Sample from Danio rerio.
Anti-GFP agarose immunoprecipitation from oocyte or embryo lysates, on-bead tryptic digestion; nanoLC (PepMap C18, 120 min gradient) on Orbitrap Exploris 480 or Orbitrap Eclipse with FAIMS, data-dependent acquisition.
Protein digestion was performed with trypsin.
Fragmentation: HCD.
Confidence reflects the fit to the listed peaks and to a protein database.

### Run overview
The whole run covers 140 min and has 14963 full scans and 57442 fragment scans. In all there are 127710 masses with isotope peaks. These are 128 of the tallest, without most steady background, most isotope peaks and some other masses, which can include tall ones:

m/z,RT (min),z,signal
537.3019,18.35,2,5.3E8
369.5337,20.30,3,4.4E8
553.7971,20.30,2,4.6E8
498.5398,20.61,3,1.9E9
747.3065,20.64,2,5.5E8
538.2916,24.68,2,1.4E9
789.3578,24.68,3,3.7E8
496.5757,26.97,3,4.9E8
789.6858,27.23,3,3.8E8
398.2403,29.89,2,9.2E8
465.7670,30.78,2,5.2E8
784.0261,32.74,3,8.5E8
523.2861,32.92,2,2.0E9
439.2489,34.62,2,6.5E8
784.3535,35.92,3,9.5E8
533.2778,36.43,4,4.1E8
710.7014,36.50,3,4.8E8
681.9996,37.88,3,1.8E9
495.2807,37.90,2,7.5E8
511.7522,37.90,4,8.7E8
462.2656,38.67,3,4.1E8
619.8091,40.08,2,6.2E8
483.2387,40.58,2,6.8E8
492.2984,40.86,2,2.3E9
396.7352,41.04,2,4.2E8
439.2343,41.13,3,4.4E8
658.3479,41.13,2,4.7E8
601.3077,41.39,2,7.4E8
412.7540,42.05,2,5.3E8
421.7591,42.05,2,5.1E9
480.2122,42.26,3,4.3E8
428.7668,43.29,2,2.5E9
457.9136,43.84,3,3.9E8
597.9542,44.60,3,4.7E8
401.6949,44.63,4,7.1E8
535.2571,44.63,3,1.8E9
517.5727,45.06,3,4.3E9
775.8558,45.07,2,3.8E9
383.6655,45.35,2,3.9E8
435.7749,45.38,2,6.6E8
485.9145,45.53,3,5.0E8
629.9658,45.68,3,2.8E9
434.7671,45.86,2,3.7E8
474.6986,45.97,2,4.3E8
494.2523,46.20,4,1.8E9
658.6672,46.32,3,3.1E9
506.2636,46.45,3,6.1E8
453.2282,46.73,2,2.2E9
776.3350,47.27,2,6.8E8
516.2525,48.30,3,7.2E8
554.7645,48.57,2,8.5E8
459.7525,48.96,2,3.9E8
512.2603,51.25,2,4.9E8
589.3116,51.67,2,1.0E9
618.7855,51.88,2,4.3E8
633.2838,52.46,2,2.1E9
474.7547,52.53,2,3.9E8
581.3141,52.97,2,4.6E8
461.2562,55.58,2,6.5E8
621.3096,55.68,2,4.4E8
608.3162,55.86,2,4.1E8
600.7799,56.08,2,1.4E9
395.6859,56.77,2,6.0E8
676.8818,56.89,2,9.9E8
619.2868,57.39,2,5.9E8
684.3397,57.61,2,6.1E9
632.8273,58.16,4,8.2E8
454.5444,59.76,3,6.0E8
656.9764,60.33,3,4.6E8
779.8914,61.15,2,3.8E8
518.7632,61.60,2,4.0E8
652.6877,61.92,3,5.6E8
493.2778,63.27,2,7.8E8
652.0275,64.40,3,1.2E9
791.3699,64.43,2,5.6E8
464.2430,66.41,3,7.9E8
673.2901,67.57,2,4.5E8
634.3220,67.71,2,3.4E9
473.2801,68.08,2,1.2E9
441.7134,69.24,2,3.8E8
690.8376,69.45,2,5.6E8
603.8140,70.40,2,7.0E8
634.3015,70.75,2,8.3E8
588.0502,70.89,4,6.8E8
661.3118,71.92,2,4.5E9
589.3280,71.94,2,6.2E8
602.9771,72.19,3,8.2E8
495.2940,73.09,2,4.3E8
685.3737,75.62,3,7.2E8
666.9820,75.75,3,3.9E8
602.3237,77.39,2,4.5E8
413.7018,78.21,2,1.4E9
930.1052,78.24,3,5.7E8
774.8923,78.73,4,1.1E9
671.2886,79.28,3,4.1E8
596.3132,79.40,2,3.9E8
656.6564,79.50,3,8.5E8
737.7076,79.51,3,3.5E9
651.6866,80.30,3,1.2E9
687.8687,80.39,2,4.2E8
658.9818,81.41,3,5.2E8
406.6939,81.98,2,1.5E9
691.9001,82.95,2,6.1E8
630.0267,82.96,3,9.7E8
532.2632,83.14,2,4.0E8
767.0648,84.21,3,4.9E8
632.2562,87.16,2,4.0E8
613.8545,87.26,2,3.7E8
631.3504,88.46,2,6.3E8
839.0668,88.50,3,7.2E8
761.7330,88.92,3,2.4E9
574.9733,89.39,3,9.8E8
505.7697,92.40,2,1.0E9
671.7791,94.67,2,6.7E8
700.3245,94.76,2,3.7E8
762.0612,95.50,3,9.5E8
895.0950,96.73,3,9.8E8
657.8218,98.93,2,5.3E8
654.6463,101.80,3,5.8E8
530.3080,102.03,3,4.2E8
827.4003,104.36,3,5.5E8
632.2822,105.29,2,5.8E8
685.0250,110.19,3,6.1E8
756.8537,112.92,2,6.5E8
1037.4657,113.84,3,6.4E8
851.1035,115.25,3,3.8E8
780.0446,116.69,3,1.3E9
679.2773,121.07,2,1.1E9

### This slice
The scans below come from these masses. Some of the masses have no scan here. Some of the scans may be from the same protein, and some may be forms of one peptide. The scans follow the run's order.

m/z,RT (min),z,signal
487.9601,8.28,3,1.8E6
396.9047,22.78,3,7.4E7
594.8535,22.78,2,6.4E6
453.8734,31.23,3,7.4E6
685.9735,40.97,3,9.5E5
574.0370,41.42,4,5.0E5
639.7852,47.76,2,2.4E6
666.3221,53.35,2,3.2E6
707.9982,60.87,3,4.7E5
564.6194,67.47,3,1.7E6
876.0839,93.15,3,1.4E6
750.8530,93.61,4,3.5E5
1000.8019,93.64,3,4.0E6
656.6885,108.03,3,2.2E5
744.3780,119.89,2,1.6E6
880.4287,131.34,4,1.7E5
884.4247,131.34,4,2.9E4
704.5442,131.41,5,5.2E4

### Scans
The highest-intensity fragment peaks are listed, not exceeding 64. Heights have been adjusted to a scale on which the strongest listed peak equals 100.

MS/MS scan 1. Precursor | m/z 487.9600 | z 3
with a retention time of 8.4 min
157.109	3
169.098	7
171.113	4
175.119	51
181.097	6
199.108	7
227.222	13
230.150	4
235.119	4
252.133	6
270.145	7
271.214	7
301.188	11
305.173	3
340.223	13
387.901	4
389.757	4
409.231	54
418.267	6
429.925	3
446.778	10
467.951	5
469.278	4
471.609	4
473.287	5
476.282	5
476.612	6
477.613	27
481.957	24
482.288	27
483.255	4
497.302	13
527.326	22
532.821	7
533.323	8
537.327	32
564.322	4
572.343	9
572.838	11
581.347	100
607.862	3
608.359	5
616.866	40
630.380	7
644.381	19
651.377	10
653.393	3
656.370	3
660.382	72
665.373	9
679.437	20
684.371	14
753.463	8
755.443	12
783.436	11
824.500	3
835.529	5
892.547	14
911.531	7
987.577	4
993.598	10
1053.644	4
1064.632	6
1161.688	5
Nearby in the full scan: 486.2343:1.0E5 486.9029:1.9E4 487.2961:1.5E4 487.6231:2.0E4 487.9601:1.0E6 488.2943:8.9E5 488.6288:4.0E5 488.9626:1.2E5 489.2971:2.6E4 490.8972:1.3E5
Interpretation: not identified

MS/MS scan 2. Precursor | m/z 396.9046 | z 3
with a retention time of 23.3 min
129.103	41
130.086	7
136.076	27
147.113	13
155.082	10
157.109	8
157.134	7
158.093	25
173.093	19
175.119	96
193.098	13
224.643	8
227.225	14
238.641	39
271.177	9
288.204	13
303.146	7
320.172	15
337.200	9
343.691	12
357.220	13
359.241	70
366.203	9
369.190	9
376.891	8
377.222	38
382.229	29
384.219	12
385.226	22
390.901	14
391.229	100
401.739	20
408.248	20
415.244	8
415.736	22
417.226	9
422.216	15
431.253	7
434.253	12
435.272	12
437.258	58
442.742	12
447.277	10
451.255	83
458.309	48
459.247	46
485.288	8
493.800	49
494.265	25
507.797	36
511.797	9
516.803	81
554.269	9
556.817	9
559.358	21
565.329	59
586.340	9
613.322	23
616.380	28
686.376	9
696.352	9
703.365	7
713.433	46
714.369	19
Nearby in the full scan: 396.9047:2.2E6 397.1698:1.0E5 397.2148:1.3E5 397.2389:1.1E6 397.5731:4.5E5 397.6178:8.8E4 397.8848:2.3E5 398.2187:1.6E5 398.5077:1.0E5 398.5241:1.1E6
Interpretation: RYRPGTVALR 99%
Source protein: Histone H3.2 (zgc:113984, Q4QRF4) (or a close relative)
Interpreted peaks:
* 136.076 = imm. Y
* 155.082 = internal-PG
* 157.109 = y1-H2O
* 158.093 = y1-NH3
* 175.119 = y1
* 238.641 = b3(2+)
* 271.177 = y2-NH3
* 288.204 = y2
* 303.146 = b2-NH3
* 320.172 = b2
* 357.220 = y7(2+)
* 359.241 = y3
* 366.203 = b6(2+)
* 390.901 = precursor-H2O(3+)
* 391.229 = precursor-NH3(3+)
* 415.736 = b7(2+)
* 417.226 = internal-YRP
* 435.272 = y8(2+)
* 442.742 = b8-NH3(2+)
* 451.255 = b8(2+)
* 458.309 = y4
* 459.247 = b3-NH3
* 507.797 = b9(2+)
* 516.803 = y9(2+)
* 559.358 = y5
* 613.322 = b5-NH3
* 616.380 = y6
* 713.433 = y7
* 714.369 = b6-NH3

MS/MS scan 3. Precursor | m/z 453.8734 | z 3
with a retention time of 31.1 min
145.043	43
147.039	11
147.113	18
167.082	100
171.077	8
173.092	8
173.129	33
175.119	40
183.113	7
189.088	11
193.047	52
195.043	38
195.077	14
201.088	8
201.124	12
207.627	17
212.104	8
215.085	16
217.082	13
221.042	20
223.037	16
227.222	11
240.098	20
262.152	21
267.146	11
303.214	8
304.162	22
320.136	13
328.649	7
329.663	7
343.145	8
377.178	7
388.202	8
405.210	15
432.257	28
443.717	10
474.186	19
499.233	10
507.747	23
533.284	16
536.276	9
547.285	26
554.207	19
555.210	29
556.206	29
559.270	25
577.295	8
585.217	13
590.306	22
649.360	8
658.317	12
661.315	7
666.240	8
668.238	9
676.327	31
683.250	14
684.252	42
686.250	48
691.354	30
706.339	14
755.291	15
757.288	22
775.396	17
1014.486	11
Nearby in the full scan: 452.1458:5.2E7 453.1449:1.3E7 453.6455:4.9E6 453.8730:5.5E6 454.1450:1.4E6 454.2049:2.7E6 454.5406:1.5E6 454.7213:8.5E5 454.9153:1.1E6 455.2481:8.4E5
Interpretation: [-17.0265]-QNC[+45.9877]LPVEKEDR 40%
Source protein: Centrosomal protein of 192 kDa isoform X1 (cep192, A0A8M3AQD1), if the peptide is right
Interpreted peaks:
* 175.119 = y1
* 329.663 = y5-H2O(2+)
* 388.202 = y6(2+)
* 547.285 = y4
* 585.217 = b5
* 658.317 = y5-H2O
* 676.327 = y5
* 775.396 = y6

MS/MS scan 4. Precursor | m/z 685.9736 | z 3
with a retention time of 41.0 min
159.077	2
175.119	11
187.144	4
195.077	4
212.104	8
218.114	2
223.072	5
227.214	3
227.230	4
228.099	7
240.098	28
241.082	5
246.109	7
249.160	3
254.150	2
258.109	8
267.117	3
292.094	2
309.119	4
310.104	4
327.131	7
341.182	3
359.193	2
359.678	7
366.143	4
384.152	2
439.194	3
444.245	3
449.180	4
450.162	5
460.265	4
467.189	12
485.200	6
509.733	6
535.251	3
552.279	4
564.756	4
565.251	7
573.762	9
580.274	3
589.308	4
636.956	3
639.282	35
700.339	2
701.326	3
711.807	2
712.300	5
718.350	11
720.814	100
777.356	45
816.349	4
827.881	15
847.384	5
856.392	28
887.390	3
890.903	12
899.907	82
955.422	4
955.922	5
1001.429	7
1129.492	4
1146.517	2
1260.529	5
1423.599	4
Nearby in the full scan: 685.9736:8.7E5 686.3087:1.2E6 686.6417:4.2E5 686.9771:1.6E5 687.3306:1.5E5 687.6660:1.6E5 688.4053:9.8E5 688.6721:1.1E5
Interpretation: EQSGTIYMQNADEERER 99%
Source protein: Nucleoporin 62 like isoform X1 (nup62l, A0ACD6B5A8)
Interpreted peaks:
* 159.077 = internal-GT
* 175.119 = y1
* 228.099 = internal-SGT-H2O
* 240.098 = b2-H2O
* 241.082 = b2-NH3
* 246.109 = internal-SGT
* 258.109 = b2
* 327.131 = b3-H2O
* 359.193 = internal-SGTI
* 359.678 = y5(2+)
* 384.152 = b4-H2O
* 460.265 = y3
* 485.200 = b5-H2O
* 509.733 = y8(2+)
* 564.756 = y9-H2O(2+)
* 565.251 = y9-NH3(2+)
* 573.762 = y9(2+)
* 589.308 = y4
* 639.282 = y10(2+)
* 700.339 = y5-H2O
* 701.326 = y5-NH3
* 711.807 = y11-H2O(2+)
* 712.300 = y11-NH3(2+)
* 718.350 = y5
* 720.814 = y11(2+)
* 777.356 = y12(2+)
* 816.349 = y6-NH3
* 827.881 = y13(2+)
* 847.384 = y14-H2O(2+)
* 856.392 = y14(2+)
* 887.390 = y7-NH3
* 890.903 = y15-H2O(2+)
* 899.907 = y15(2+)
* 955.422 = y16-NH3(2+)
* 955.922 = y16-NH3(2+) iso1
* 1001.429 = y8-NH3
* 1129.492 = y9-NH3
* 1146.517 = y9
* 1260.529 = y10-NH3
* 1423.599 = y11-NH3

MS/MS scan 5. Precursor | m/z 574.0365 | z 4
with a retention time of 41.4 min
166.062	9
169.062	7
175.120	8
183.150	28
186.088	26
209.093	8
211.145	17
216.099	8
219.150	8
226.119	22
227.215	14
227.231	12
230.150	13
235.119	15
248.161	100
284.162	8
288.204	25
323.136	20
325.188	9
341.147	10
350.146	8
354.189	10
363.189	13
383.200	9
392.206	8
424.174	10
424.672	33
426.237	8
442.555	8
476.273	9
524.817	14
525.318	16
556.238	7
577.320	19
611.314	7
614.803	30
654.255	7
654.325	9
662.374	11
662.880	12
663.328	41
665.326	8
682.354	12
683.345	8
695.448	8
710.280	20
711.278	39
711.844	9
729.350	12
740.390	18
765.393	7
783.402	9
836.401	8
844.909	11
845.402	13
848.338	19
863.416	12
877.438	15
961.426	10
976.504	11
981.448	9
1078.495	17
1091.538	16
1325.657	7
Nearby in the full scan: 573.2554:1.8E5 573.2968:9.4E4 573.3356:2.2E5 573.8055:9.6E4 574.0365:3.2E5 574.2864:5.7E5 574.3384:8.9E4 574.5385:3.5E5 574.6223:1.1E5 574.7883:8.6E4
Interpretation: DNKPLNTANPHDVHYTLDTK 99%
Source protein: Junctional adhesion molecule 2b (jam2b, B0V233)
Interpreted peaks:
* 183.150 = internal-PL-CO
* 186.088 = internal-AN
* 211.145 = internal-PL
* 216.099 = internal-NT
* 230.150 = y2-H2O
* 235.119 = internal-PH
* 248.161 = y2
* 325.188 = internal-PLN
* 341.147 = b3-NH3
* 350.146 = internal-PHD
* 363.189 = y3
* 383.200 = b7-H2O(2+)
* 392.206 = b7(2+)
* 426.237 = internal-PLNT
* 442.555 = y11(3+)
* 476.273 = y4
* 577.320 = y5
* 611.314 = internal-PLNTAN
* 614.803 = y10(2+)
* 654.325 = y11-H2O(2+)
* 663.328 = y11(2+)
* 665.326 = b6-NH3
* 682.354 = b6
* 711.844 = y12-NH3(2+)
* 740.390 = y6
* 765.393 = b7-H2O
* 783.402 = b7
* 863.416 = y15(2+)
* 877.438 = y7
* 976.504 = y8
* 1091.538 = y9
* 1325.657 = y11

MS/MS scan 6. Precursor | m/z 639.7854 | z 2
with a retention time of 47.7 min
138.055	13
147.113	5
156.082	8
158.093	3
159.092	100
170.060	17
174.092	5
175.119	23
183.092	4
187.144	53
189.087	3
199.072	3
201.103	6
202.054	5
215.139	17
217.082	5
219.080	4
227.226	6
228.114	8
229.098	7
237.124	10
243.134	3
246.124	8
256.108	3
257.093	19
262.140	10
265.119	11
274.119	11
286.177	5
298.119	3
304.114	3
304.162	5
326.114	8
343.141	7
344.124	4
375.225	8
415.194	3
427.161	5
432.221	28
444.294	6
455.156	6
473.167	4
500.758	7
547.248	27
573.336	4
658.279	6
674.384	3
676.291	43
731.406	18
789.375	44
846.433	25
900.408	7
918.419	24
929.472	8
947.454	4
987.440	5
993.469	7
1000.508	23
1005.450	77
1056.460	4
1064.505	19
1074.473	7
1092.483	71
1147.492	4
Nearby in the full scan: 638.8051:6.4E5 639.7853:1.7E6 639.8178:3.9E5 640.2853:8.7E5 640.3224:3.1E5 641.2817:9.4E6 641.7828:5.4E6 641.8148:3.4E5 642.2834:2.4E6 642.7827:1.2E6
Interpretation: WSSELEDQER 99%
Source protein: Nucleoporin 62 like isoform X1 (nup62l, A0ACD6B5A8)
Interpreted peaks:
* 158.093 = y1-NH3
* 159.092 = imm. W
* 175.119 = y1
* 189.087 = internal-SE-CO
* 199.072 = internal-SE-H2O
* 215.139 = internal-EL-CO
* 217.082 = internal-SE
* 243.134 = internal-EL
* 246.124 = a2
* 256.108 = b2-H2O
* 274.119 = b2
* 304.114 = internal-SSE
* 304.162 = y2
* 343.141 = b3-H2O
* 415.194 = y3-NH3
* 432.221 = y3
* 547.248 = y4
* 658.279 = y5-H2O
* 676.291 = y5
* 789.375 = y6
* 900.408 = y7-H2O
* 918.419 = y7
* 987.440 = y8-H2O
* 1005.450 = y8
* 1074.473 = y9-H2O
* 1092.483 = y9

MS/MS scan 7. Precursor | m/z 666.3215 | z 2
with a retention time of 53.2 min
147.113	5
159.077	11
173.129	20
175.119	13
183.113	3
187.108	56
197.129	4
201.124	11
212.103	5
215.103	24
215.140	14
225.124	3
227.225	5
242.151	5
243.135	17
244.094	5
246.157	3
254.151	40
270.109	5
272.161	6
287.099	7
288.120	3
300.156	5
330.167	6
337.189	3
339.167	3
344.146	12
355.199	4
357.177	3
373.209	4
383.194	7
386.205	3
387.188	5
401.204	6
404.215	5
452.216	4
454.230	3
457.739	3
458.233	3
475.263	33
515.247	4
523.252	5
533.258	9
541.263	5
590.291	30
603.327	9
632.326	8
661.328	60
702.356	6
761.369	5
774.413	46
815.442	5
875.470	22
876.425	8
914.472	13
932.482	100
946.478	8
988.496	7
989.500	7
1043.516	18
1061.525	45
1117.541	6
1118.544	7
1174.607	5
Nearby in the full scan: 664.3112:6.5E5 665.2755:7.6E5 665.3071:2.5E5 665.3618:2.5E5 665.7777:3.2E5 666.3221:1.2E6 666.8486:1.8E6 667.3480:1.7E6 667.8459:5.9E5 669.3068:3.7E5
Interpretation: DVELNEVEQEK 99%
Source protein: Solute carrier family 3 member 2b isoform X1 (slc3a2b, A0ACD6B586)
Interpreted peaks:
* 147.113 = y1
* 187.108 = a2
* 215.103 = b2
* 344.146 = b3
* 386.205 = y3-H2O
* 387.188 = y3-NH3
* 404.215 = y3
* 515.247 = y4-H2O
* 533.258 = y4
* 632.326 = y5
* 761.369 = y6
* 988.496 = y8
* 989.500 = y8 iso1
* 1117.541 = y9
* 1118.544 = y9 iso1

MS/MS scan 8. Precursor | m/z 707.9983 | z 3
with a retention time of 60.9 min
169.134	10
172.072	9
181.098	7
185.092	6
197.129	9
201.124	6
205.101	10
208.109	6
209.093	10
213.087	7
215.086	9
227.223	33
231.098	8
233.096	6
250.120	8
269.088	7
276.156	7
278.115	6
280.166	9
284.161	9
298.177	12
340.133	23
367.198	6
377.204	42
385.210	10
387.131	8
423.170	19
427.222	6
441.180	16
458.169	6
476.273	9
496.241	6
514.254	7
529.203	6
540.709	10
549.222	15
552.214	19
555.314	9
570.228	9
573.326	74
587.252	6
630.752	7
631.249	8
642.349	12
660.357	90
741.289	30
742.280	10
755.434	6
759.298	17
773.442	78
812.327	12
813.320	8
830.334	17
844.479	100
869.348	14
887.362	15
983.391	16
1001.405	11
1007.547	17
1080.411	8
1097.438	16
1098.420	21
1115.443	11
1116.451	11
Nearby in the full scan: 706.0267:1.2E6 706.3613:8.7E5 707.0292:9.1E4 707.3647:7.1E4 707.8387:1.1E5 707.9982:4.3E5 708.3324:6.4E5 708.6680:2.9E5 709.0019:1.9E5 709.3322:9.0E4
Interpretation: QPMTEGDAGNNYAISPVTEK 99%
Source protein: Solute carrier family 3 member 2b isoform X1 (slc3a2b, A0ACD6B586)
Interpreted peaks:
* 169.134 = internal-PV-CO
* 172.072 = internal-GN
* 185.092 = internal-SP
* 197.129 = internal-PV
* 201.124 = internal-IS
* 205.101 = internal-MT-CO
* 208.109 = b2-H2O
* 209.093 = b2-NH3
* 213.087 = internal-TE-H2O
* 215.086 = internal-MT-H2O
* 231.098 = internal-TE
* 233.096 = internal-MT
* 250.120 = internal-NY-CO
* 276.156 = y2
* 278.115 = internal-NY
* 280.166 = internal-ISP-H2O
* 284.161 = internal-SPV
* 298.177 = internal-ISP
* 340.133 = b3-NH3
* 377.204 = y3
* 385.210 = internal-SPVT
* 427.222 = internal-PVTE
* 441.180 = b4-NH3
* 476.273 = y4
* 555.314 = y5-H2O
* 570.228 = b5-NH3
* 573.326 = y5
* 587.252 = b5
* 642.349 = y6-H2O
* 660.357 = y6
* 741.289 = b7-H2O
* 742.280 = b7-NH3
* 755.434 = y7-H2O
* 759.298 = b7
* 773.442 = y7
* 812.327 = b8-H2O
* 830.334 = b8
* 844.479 = y8
* 869.348 = b9-H2O
* 887.362 = b9
* 983.391 = b10-H2O
* 1001.405 = b10
* 1007.547 = y9
* 1097.438 = b11-H2O
* 1098.420 = b11-NH3
* 1115.443 = b11
* 1116.451 = b11 iso1

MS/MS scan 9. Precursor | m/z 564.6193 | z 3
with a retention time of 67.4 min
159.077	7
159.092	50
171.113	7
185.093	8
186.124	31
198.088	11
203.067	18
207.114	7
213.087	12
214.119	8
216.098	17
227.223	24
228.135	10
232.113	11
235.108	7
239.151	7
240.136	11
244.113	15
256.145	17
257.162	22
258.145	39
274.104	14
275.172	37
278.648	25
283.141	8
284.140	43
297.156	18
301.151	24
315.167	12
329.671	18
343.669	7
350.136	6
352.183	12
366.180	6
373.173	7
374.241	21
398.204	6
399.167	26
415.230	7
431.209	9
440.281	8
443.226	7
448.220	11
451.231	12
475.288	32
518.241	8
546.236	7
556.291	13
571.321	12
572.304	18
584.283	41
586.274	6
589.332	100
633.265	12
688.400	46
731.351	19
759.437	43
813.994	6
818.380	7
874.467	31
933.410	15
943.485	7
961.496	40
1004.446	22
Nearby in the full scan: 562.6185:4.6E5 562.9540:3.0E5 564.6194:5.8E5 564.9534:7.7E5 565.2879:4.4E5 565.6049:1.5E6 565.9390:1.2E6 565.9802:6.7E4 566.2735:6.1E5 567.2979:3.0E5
Interpretation: GKDPWFSDAVNTVQK 99%
Source protein: Solute carrier family 3 member 2b isoform X1 (slc3a2b, A0ACD6B586)
Interpreted peaks:
* 159.092 = imm. W
* 171.113 = internal-AV
* 185.093 = internal-DP-CO
* 186.124 = b2
* 198.088 = internal-NT-H2O
* 203.067 = internal-SD
* 207.114 = internal-FS-CO
* 213.087 = internal-DP
* 214.119 = internal-VN
* 216.098 = internal-NT
* 228.135 = internal-VQ
* 235.108 = internal-FS
* 256.145 = internal-PW-CO
* 257.162 = y2-H2O
* 258.145 = y2-NH3
* 274.104 = internal-SDA
* 275.172 = y2
* 283.141 = b3-H2O
* 284.140 = internal-PW
* 297.156 = internal-VNT-H2O
* 301.151 = b3
* 315.167 = internal-VNT
* 350.136 = internal-FSD
* 366.180 = b6(2+)
* 373.173 = internal-SDAV
* 374.241 = y3
* 398.204 = b4
* 399.167 = internal-DPW
* 431.209 = internal-PWF
* 443.226 = internal-NTVQ
* 475.288 = y4
* 518.241 = internal-PWFS
* 546.236 = internal-DPWF
* 556.291 = a5
* 571.321 = y5-H2O
* 572.304 = y5-NH3
* 584.283 = b5
* 589.332 = y5
* 633.265 = internal-PWFSD
* 688.400 = y6
* 731.351 = b6
* 759.437 = y7
* 818.380 = b7
* 874.467 = y8
* 933.410 = b8
* 943.485 = y9-H2O
* 961.496 = y9
* 1004.446 = b9

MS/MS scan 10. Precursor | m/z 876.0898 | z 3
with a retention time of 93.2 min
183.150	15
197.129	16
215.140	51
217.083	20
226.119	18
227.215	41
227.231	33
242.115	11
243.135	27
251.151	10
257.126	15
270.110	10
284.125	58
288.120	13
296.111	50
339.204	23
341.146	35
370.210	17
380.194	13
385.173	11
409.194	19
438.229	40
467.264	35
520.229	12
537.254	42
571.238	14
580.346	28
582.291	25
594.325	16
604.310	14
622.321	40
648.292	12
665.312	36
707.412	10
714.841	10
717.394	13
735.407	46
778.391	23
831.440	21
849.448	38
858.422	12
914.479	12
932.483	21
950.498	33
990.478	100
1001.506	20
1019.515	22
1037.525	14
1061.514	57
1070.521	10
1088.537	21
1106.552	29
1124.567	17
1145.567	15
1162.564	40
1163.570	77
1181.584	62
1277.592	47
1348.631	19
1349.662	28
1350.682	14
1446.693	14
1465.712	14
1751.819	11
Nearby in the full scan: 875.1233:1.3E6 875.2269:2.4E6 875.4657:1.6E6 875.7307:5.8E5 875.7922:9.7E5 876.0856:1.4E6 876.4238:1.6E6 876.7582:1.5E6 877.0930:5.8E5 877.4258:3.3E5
Interpretation: EIIEHLNTSSGPADTADPLQQIC[+45.9877]K 90%
Source protein: Nucleoporin 62 like isoform X1 (nup62l, A0ACD6B5A8)
Interpreted peaks:
* 215.140 = a2
* 217.083 = internal-DT
* 226.119 = internal-GPA
* 242.115 = internal-SGP
* 243.135 = b2
* 251.151 = internal-HL
* 257.126 = internal-QQ
* 270.110 = internal-ADT-H2O
* 284.125 = internal-PAD
* 288.120 = internal-ADT
* 296.111 = y2
* 339.204 = internal-PLQ
* 341.146 = internal-GPAD
* 370.210 = internal-LQQ
* 380.194 = internal-IEH
* 385.173 = internal-PADT
* 409.194 = y3
* 438.229 = y7(2+)
* 467.264 = internal-PLQQ
* 520.229 = y4-NH3
* 537.254 = y4
* 571.238 = internal-PADTAD
* 580.346 = internal-PLQQI
* 582.291 = b11-H2O(2+)
* 594.325 = a5
* 604.310 = b5-H2O
* 622.321 = b5
* 648.292 = y5-NH3
* 665.312 = y5
* 707.412 = a6
* 717.394 = b6-H2O
* 735.407 = b6
* 778.391 = y6
* 831.440 = b7-H2O
* 849.448 = b7
* 858.422 = y7-NH3
* 932.483 = b8-H2O
* 950.498 = b8
* 990.478 = y8
* 1019.515 = b9-H2O
* 1037.525 = b9
* 1061.514 = y9
* 1106.552 = b10-H2O
* 1124.567 = b10
* 1162.564 = y10
* 1163.570 = b11-H2O
* 1181.584 = b11
* 1277.592 = y11
* 1348.631 = y12
* 1349.662 = b13
* 1446.693 = b14-H2O
* 1751.819 = b17

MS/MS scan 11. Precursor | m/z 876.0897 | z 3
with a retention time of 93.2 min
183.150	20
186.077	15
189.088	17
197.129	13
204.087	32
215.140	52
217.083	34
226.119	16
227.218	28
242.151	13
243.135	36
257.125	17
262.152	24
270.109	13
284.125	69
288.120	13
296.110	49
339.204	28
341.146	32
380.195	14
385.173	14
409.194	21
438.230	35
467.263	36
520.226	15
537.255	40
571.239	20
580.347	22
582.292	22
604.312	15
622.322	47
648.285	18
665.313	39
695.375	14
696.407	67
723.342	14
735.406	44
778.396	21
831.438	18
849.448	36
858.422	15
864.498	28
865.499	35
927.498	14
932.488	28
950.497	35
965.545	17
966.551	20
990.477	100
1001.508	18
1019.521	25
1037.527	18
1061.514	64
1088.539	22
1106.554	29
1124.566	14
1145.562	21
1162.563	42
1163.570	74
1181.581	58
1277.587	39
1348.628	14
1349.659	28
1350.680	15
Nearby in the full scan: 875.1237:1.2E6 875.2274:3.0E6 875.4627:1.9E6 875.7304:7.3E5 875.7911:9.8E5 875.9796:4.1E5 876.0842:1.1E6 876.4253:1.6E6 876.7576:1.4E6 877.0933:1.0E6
The same precursor as scan 10 and at about the same time. Shared peaks include that scan's y5, y6, y7(2+), y8, y9, y10, y11 and y12.
Interpretation: EIIEHLNTSSGPADTADPLQQIC[+45.9877]K 90%
Source protein: Nucleoporin 62 like isoform X1 (nup62l, A0ACD6B5A8)
Interpreted peaks:
* 189.088 = internal-TS
* 215.140 = a2
* 217.083 = internal-DT
* 226.119 = internal-GPA
* 242.151 = internal-LQ
* 243.135 = b2
* 257.125 = internal-QQ
* 270.109 = internal-ADT-H2O
* 284.125 = internal-PAD
* 288.120 = internal-ADT
* 296.110 = y2
* 339.204 = internal-PLQ
* 341.146 = internal-GPAD
* 380.195 = internal-IEH
* 385.173 = internal-PADT
* 409.194 = y3
* 438.230 = y7(2+)
* 467.263 = internal-PLQQ
* 520.226 = y4-NH3
* 537.255 = y4
* 571.239 = internal-PADTAD
* 580.347 = internal-PLQQI
* 582.292 = b11-H2O(2+)
* 604.312 = b5-H2O
* 622.322 = b5
* 648.285 = y5-NH3
* 665.313 = y5
* 723.342 = y13(2+)
* 735.406 = b6
* 778.396 = y6
* 831.438 = b7-H2O
* 849.448 = b7
* 858.422 = y7-NH3
* 932.488 = b8-H2O
* 950.497 = b8
* 990.477 = y8
* 1019.521 = b9-H2O
* 1037.527 = b9
* 1061.514 = y9
* 1106.554 = b10-H2O
* 1124.566 = b10
* 1162.563 = y10
* 1163.570 = b11-H2O
* 1181.581 = b11
* 1277.587 = y11
* 1348.628 = y12

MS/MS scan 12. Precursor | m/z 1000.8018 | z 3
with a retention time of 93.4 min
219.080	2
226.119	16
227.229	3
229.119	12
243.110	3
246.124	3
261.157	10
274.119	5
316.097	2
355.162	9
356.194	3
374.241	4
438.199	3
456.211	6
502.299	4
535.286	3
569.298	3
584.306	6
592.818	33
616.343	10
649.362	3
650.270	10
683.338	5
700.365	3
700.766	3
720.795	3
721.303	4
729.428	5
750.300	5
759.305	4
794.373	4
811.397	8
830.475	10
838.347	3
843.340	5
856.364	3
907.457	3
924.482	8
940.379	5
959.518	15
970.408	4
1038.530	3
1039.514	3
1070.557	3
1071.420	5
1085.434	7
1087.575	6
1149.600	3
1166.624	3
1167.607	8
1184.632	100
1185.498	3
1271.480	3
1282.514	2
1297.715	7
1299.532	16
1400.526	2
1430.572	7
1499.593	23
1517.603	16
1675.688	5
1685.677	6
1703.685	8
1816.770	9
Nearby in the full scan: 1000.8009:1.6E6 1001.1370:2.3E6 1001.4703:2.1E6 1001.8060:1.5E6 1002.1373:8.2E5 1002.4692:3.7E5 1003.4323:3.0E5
Interpretation: VEMGTSNHNDVDMSWIPQETLNQINK 99%
Source protein: Translocon-associated protein subunit alpha (ssr1, Q8AWW3)
Interpreted peaks:
* 219.080 = internal-MS
* 226.119 = internal-PQ
* 229.119 = b2
* 243.110 = internal-NQ
* 246.124 = internal-SW-CO
* 261.157 = y2
* 274.119 = internal-SW
* 355.162 = internal-PQE
* 356.194 = internal-LNQ
* 374.241 = y3
* 456.211 = internal-PQET
* 502.299 = y4
* 535.286 = y9-H2O(2+)
* 569.298 = internal-PQETL
* 584.306 = y10-NH3(2+)
* 592.818 = y10(2+)
* 616.343 = y5
* 649.362 = y11(2+)
* 650.270 = b12(2+)
* 683.338 = internal-PQETLN
* 729.428 = y6
* 750.300 = b14-H2O(2+)
* 759.305 = b14(2+)
* 830.475 = y7
* 838.347 = b8-H2O
* 843.340 = b15-H2O(2+)
* 856.364 = b8
* 959.518 = y8
* 970.408 = b9
* 1070.557 = y9-NH3
* 1085.434 = b10
* 1087.575 = y9
* 1166.624 = y10-H2O
* 1167.607 = y10-NH3
* 1184.632 = y10
* 1282.514 = b12-NH3
* 1297.715 = y11
* 1299.532 = b12
* 1430.572 = b13
* 1499.593 = b14-H2O
* 1517.603 = b14
* 1675.688 = a15
* 1685.677 = b15-H2O
* 1703.685 = b15
* 1816.770 = b16

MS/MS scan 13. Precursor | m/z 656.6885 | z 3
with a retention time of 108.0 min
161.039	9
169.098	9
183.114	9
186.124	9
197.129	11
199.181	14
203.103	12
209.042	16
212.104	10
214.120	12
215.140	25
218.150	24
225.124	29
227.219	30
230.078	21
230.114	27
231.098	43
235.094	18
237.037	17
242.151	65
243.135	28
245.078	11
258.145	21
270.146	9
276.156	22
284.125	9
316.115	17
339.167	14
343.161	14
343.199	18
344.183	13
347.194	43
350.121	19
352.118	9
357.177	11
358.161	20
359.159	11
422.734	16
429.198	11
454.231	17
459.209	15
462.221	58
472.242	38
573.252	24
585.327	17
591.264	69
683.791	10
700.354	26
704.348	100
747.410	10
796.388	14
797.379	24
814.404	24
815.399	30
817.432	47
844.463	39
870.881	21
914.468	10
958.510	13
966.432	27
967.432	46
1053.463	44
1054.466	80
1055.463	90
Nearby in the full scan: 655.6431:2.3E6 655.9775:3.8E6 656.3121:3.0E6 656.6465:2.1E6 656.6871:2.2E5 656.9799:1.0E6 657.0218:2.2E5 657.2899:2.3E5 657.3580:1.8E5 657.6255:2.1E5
Interpretation: ELNLAQLEVNPGEGIMLK 90%
Source protein: Solute carrier family 3 member 2b isoform X1 (slc3a2b, A0ACD6B586)
Interpreted peaks:
* 215.140 = a2
* 225.124 = b2-H2O
* 243.135 = b2
* 339.167 = b3-H2O
* 357.177 = b3
* 422.734 = y8(2+)
* 747.410 = y7
* 844.463 = y8
* 958.510 = y9

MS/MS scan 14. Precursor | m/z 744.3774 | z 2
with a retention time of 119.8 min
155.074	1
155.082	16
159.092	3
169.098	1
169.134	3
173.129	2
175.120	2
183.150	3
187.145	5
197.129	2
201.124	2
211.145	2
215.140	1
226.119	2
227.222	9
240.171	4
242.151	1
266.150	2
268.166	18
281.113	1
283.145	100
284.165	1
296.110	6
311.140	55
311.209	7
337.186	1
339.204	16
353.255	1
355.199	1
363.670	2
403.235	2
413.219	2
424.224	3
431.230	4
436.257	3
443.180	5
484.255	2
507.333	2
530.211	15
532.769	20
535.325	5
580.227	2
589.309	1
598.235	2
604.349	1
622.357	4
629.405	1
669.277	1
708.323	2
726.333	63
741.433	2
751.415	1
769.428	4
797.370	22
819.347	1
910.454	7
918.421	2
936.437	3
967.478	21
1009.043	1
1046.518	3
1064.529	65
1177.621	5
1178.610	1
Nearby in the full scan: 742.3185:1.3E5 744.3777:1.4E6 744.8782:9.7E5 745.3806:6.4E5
Interpretation: not identified

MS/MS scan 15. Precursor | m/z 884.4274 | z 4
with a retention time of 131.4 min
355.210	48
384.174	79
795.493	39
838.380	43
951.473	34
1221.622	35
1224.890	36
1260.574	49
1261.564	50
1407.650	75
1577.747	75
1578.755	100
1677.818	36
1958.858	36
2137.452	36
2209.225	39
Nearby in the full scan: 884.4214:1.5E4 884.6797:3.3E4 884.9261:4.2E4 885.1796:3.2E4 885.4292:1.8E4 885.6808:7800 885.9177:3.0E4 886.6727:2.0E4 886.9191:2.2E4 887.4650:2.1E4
Interpretation: FQSSAVM[+15.9949]ALQESSEAYLVGLFEDTNLC[+45.9877]AIHAK 60%
Source protein: a variant or close relative of Histone H3.2 (zgc:113984, Q4QRF4), if the peptide is right
Interpreted peaks:
* 355.210 = y3
* 838.380 = b8
* 951.473 = b9
* 1260.574 = y11
* 1407.650 = y12
* 1577.747 = y14
* 1578.755 = y14 iso1

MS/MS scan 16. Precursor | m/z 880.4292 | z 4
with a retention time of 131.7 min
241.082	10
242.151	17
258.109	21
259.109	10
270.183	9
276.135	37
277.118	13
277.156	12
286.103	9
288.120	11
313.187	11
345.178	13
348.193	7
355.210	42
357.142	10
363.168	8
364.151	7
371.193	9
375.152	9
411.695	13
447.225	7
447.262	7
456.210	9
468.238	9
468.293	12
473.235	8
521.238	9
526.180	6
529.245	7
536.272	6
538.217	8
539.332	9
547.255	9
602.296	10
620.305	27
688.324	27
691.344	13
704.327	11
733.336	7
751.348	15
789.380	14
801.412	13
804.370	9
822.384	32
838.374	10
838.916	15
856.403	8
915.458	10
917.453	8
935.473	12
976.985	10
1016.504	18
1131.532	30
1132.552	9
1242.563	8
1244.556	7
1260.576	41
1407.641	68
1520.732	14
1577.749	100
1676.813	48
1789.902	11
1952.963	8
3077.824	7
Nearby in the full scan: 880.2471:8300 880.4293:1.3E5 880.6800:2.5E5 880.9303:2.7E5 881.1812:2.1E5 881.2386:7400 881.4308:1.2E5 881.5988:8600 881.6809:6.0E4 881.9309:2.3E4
Interpretation: FQSSAVMALQESSEAYLVGLFEDTNLC[+45.9877]AIHAK 90%
Source protein: a variant or close relative of Histone H3.2 (zgc:113984, Q4QRF4)
Interpreted peaks:
* 242.151 = internal-LQ
* 258.109 = internal-QE
* 259.109 = b2-NH3
* 270.183 = internal-LVG
* 276.135 = b2
* 277.118 = internal-FE
* 277.156 = internal-YL
* 288.120 = internal-SEA
* 313.187 = internal-ALQ
* 345.178 = internal-SSAV
* 348.193 = internal-AYL
* 355.210 = y3
* 363.168 = b3
* 364.151 = internal-EAY
* 371.193 = internal-LQE
* 375.152 = internal-SSEA
* 447.225 = internal-GLFE
* 447.262 = internal-AYLV
* 468.293 = y4
* 521.238 = b5
* 539.332 = y5
* 602.296 = b6-H2O
* 620.305 = b6
* 688.324 = y6
* 704.327 = y12(2+)
* 733.336 = b7-H2O
* 751.348 = b7
* 789.380 = y14(2+)
* 801.412 = y7
* 804.370 = b8-H2O
* 822.384 = b8
* 838.916 = y15(2+)
* 915.458 = y8
* 917.453 = b9-H2O
* 935.473 = b9
* 976.985 = y17(2+)
* 1016.504 = y9
* 1131.532 = y10
* 1242.563 = y11-H2O
* 1260.576 = y11
* 1407.641 = y12
* 1520.732 = y13
* 1577.749 = y14
* 1676.813 = y15
* 1789.902 = y16
* 1952.963 = y17

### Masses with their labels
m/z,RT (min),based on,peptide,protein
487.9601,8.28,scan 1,unknown,-
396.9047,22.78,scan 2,RYRPGTVALR,zgc:113984 (or a close relative)
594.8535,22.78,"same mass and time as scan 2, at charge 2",RYRPGTVALR,zgc:113984 (or a close relative)
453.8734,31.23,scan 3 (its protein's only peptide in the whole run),[-17.0265]-QNC[+45.9877]LPVEKEDR (only a guess),"cep192, if the peptide is right (rests on one peptide)"
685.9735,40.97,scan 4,EQSGTIYMQNADEERER,nup62l
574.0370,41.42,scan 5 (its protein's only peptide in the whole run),DNKPLNTANPHDVHYTLDTK,jam2b (rests on one peptide)
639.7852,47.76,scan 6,WSSELEDQER,nup62l
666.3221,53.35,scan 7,DVELNEVEQEK,slc3a2b
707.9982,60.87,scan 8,QPMTEGDAGNNYAISPVTEK,slc3a2b
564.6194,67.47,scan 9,GKDPWFSDAVNTVQK,slc3a2b
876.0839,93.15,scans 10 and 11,EIIEHLNTSSGPADTADPLQQIC[+45.9877]K,nup62l
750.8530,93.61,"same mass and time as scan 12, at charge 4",VEMGTSNHNDVDMSWIPQETLNQINK,ssr1
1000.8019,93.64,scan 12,VEMGTSNHNDVDMSWIPQETLNQINK,ssr1
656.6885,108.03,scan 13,ELNLAQLEVNPGEGIMLK,slc3a2b
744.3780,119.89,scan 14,unknown,-
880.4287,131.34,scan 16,FQSSAVMALQESSEAYLVGLFEDTNLC[+45.9877]AIHAK,a variant or close relative of zgc:113984
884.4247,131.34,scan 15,FQSSAVM[+15.9949]ALQESSEAYLVGLFEDTNLC[+45.9877]AIHAK (uncertain),"a variant or close relative of zgc:113984, if the peptide is right"
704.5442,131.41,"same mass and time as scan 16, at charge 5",FQSSAVMALQESSEAYLVGLFEDTNLC[+45.9877]AIHAK,a variant or close relative of zgc:113984

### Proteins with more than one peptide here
- Scans 2 and 16: 2 peptides of Histone H3.2 (zgc:113984, Q4QRF4) or of its close relatives. Scan 15 may belong here too.
- Scans 4, 6, 10 and 11: 3 peptides of Nucleoporin 62 like isoform X1 (nup62l, A0ACD6B5A8). These scans cover residues 325-334, 401-417 and 438-461 of its 507 residues.
- Scans 7, 8, 9 and 13: 4 peptides of Solute carrier family 3 member 2b isoform X1 (slc3a2b, A0ACD6B586). These scans cover residues 11-41, 207-221 and 482-499 of its 504 residues.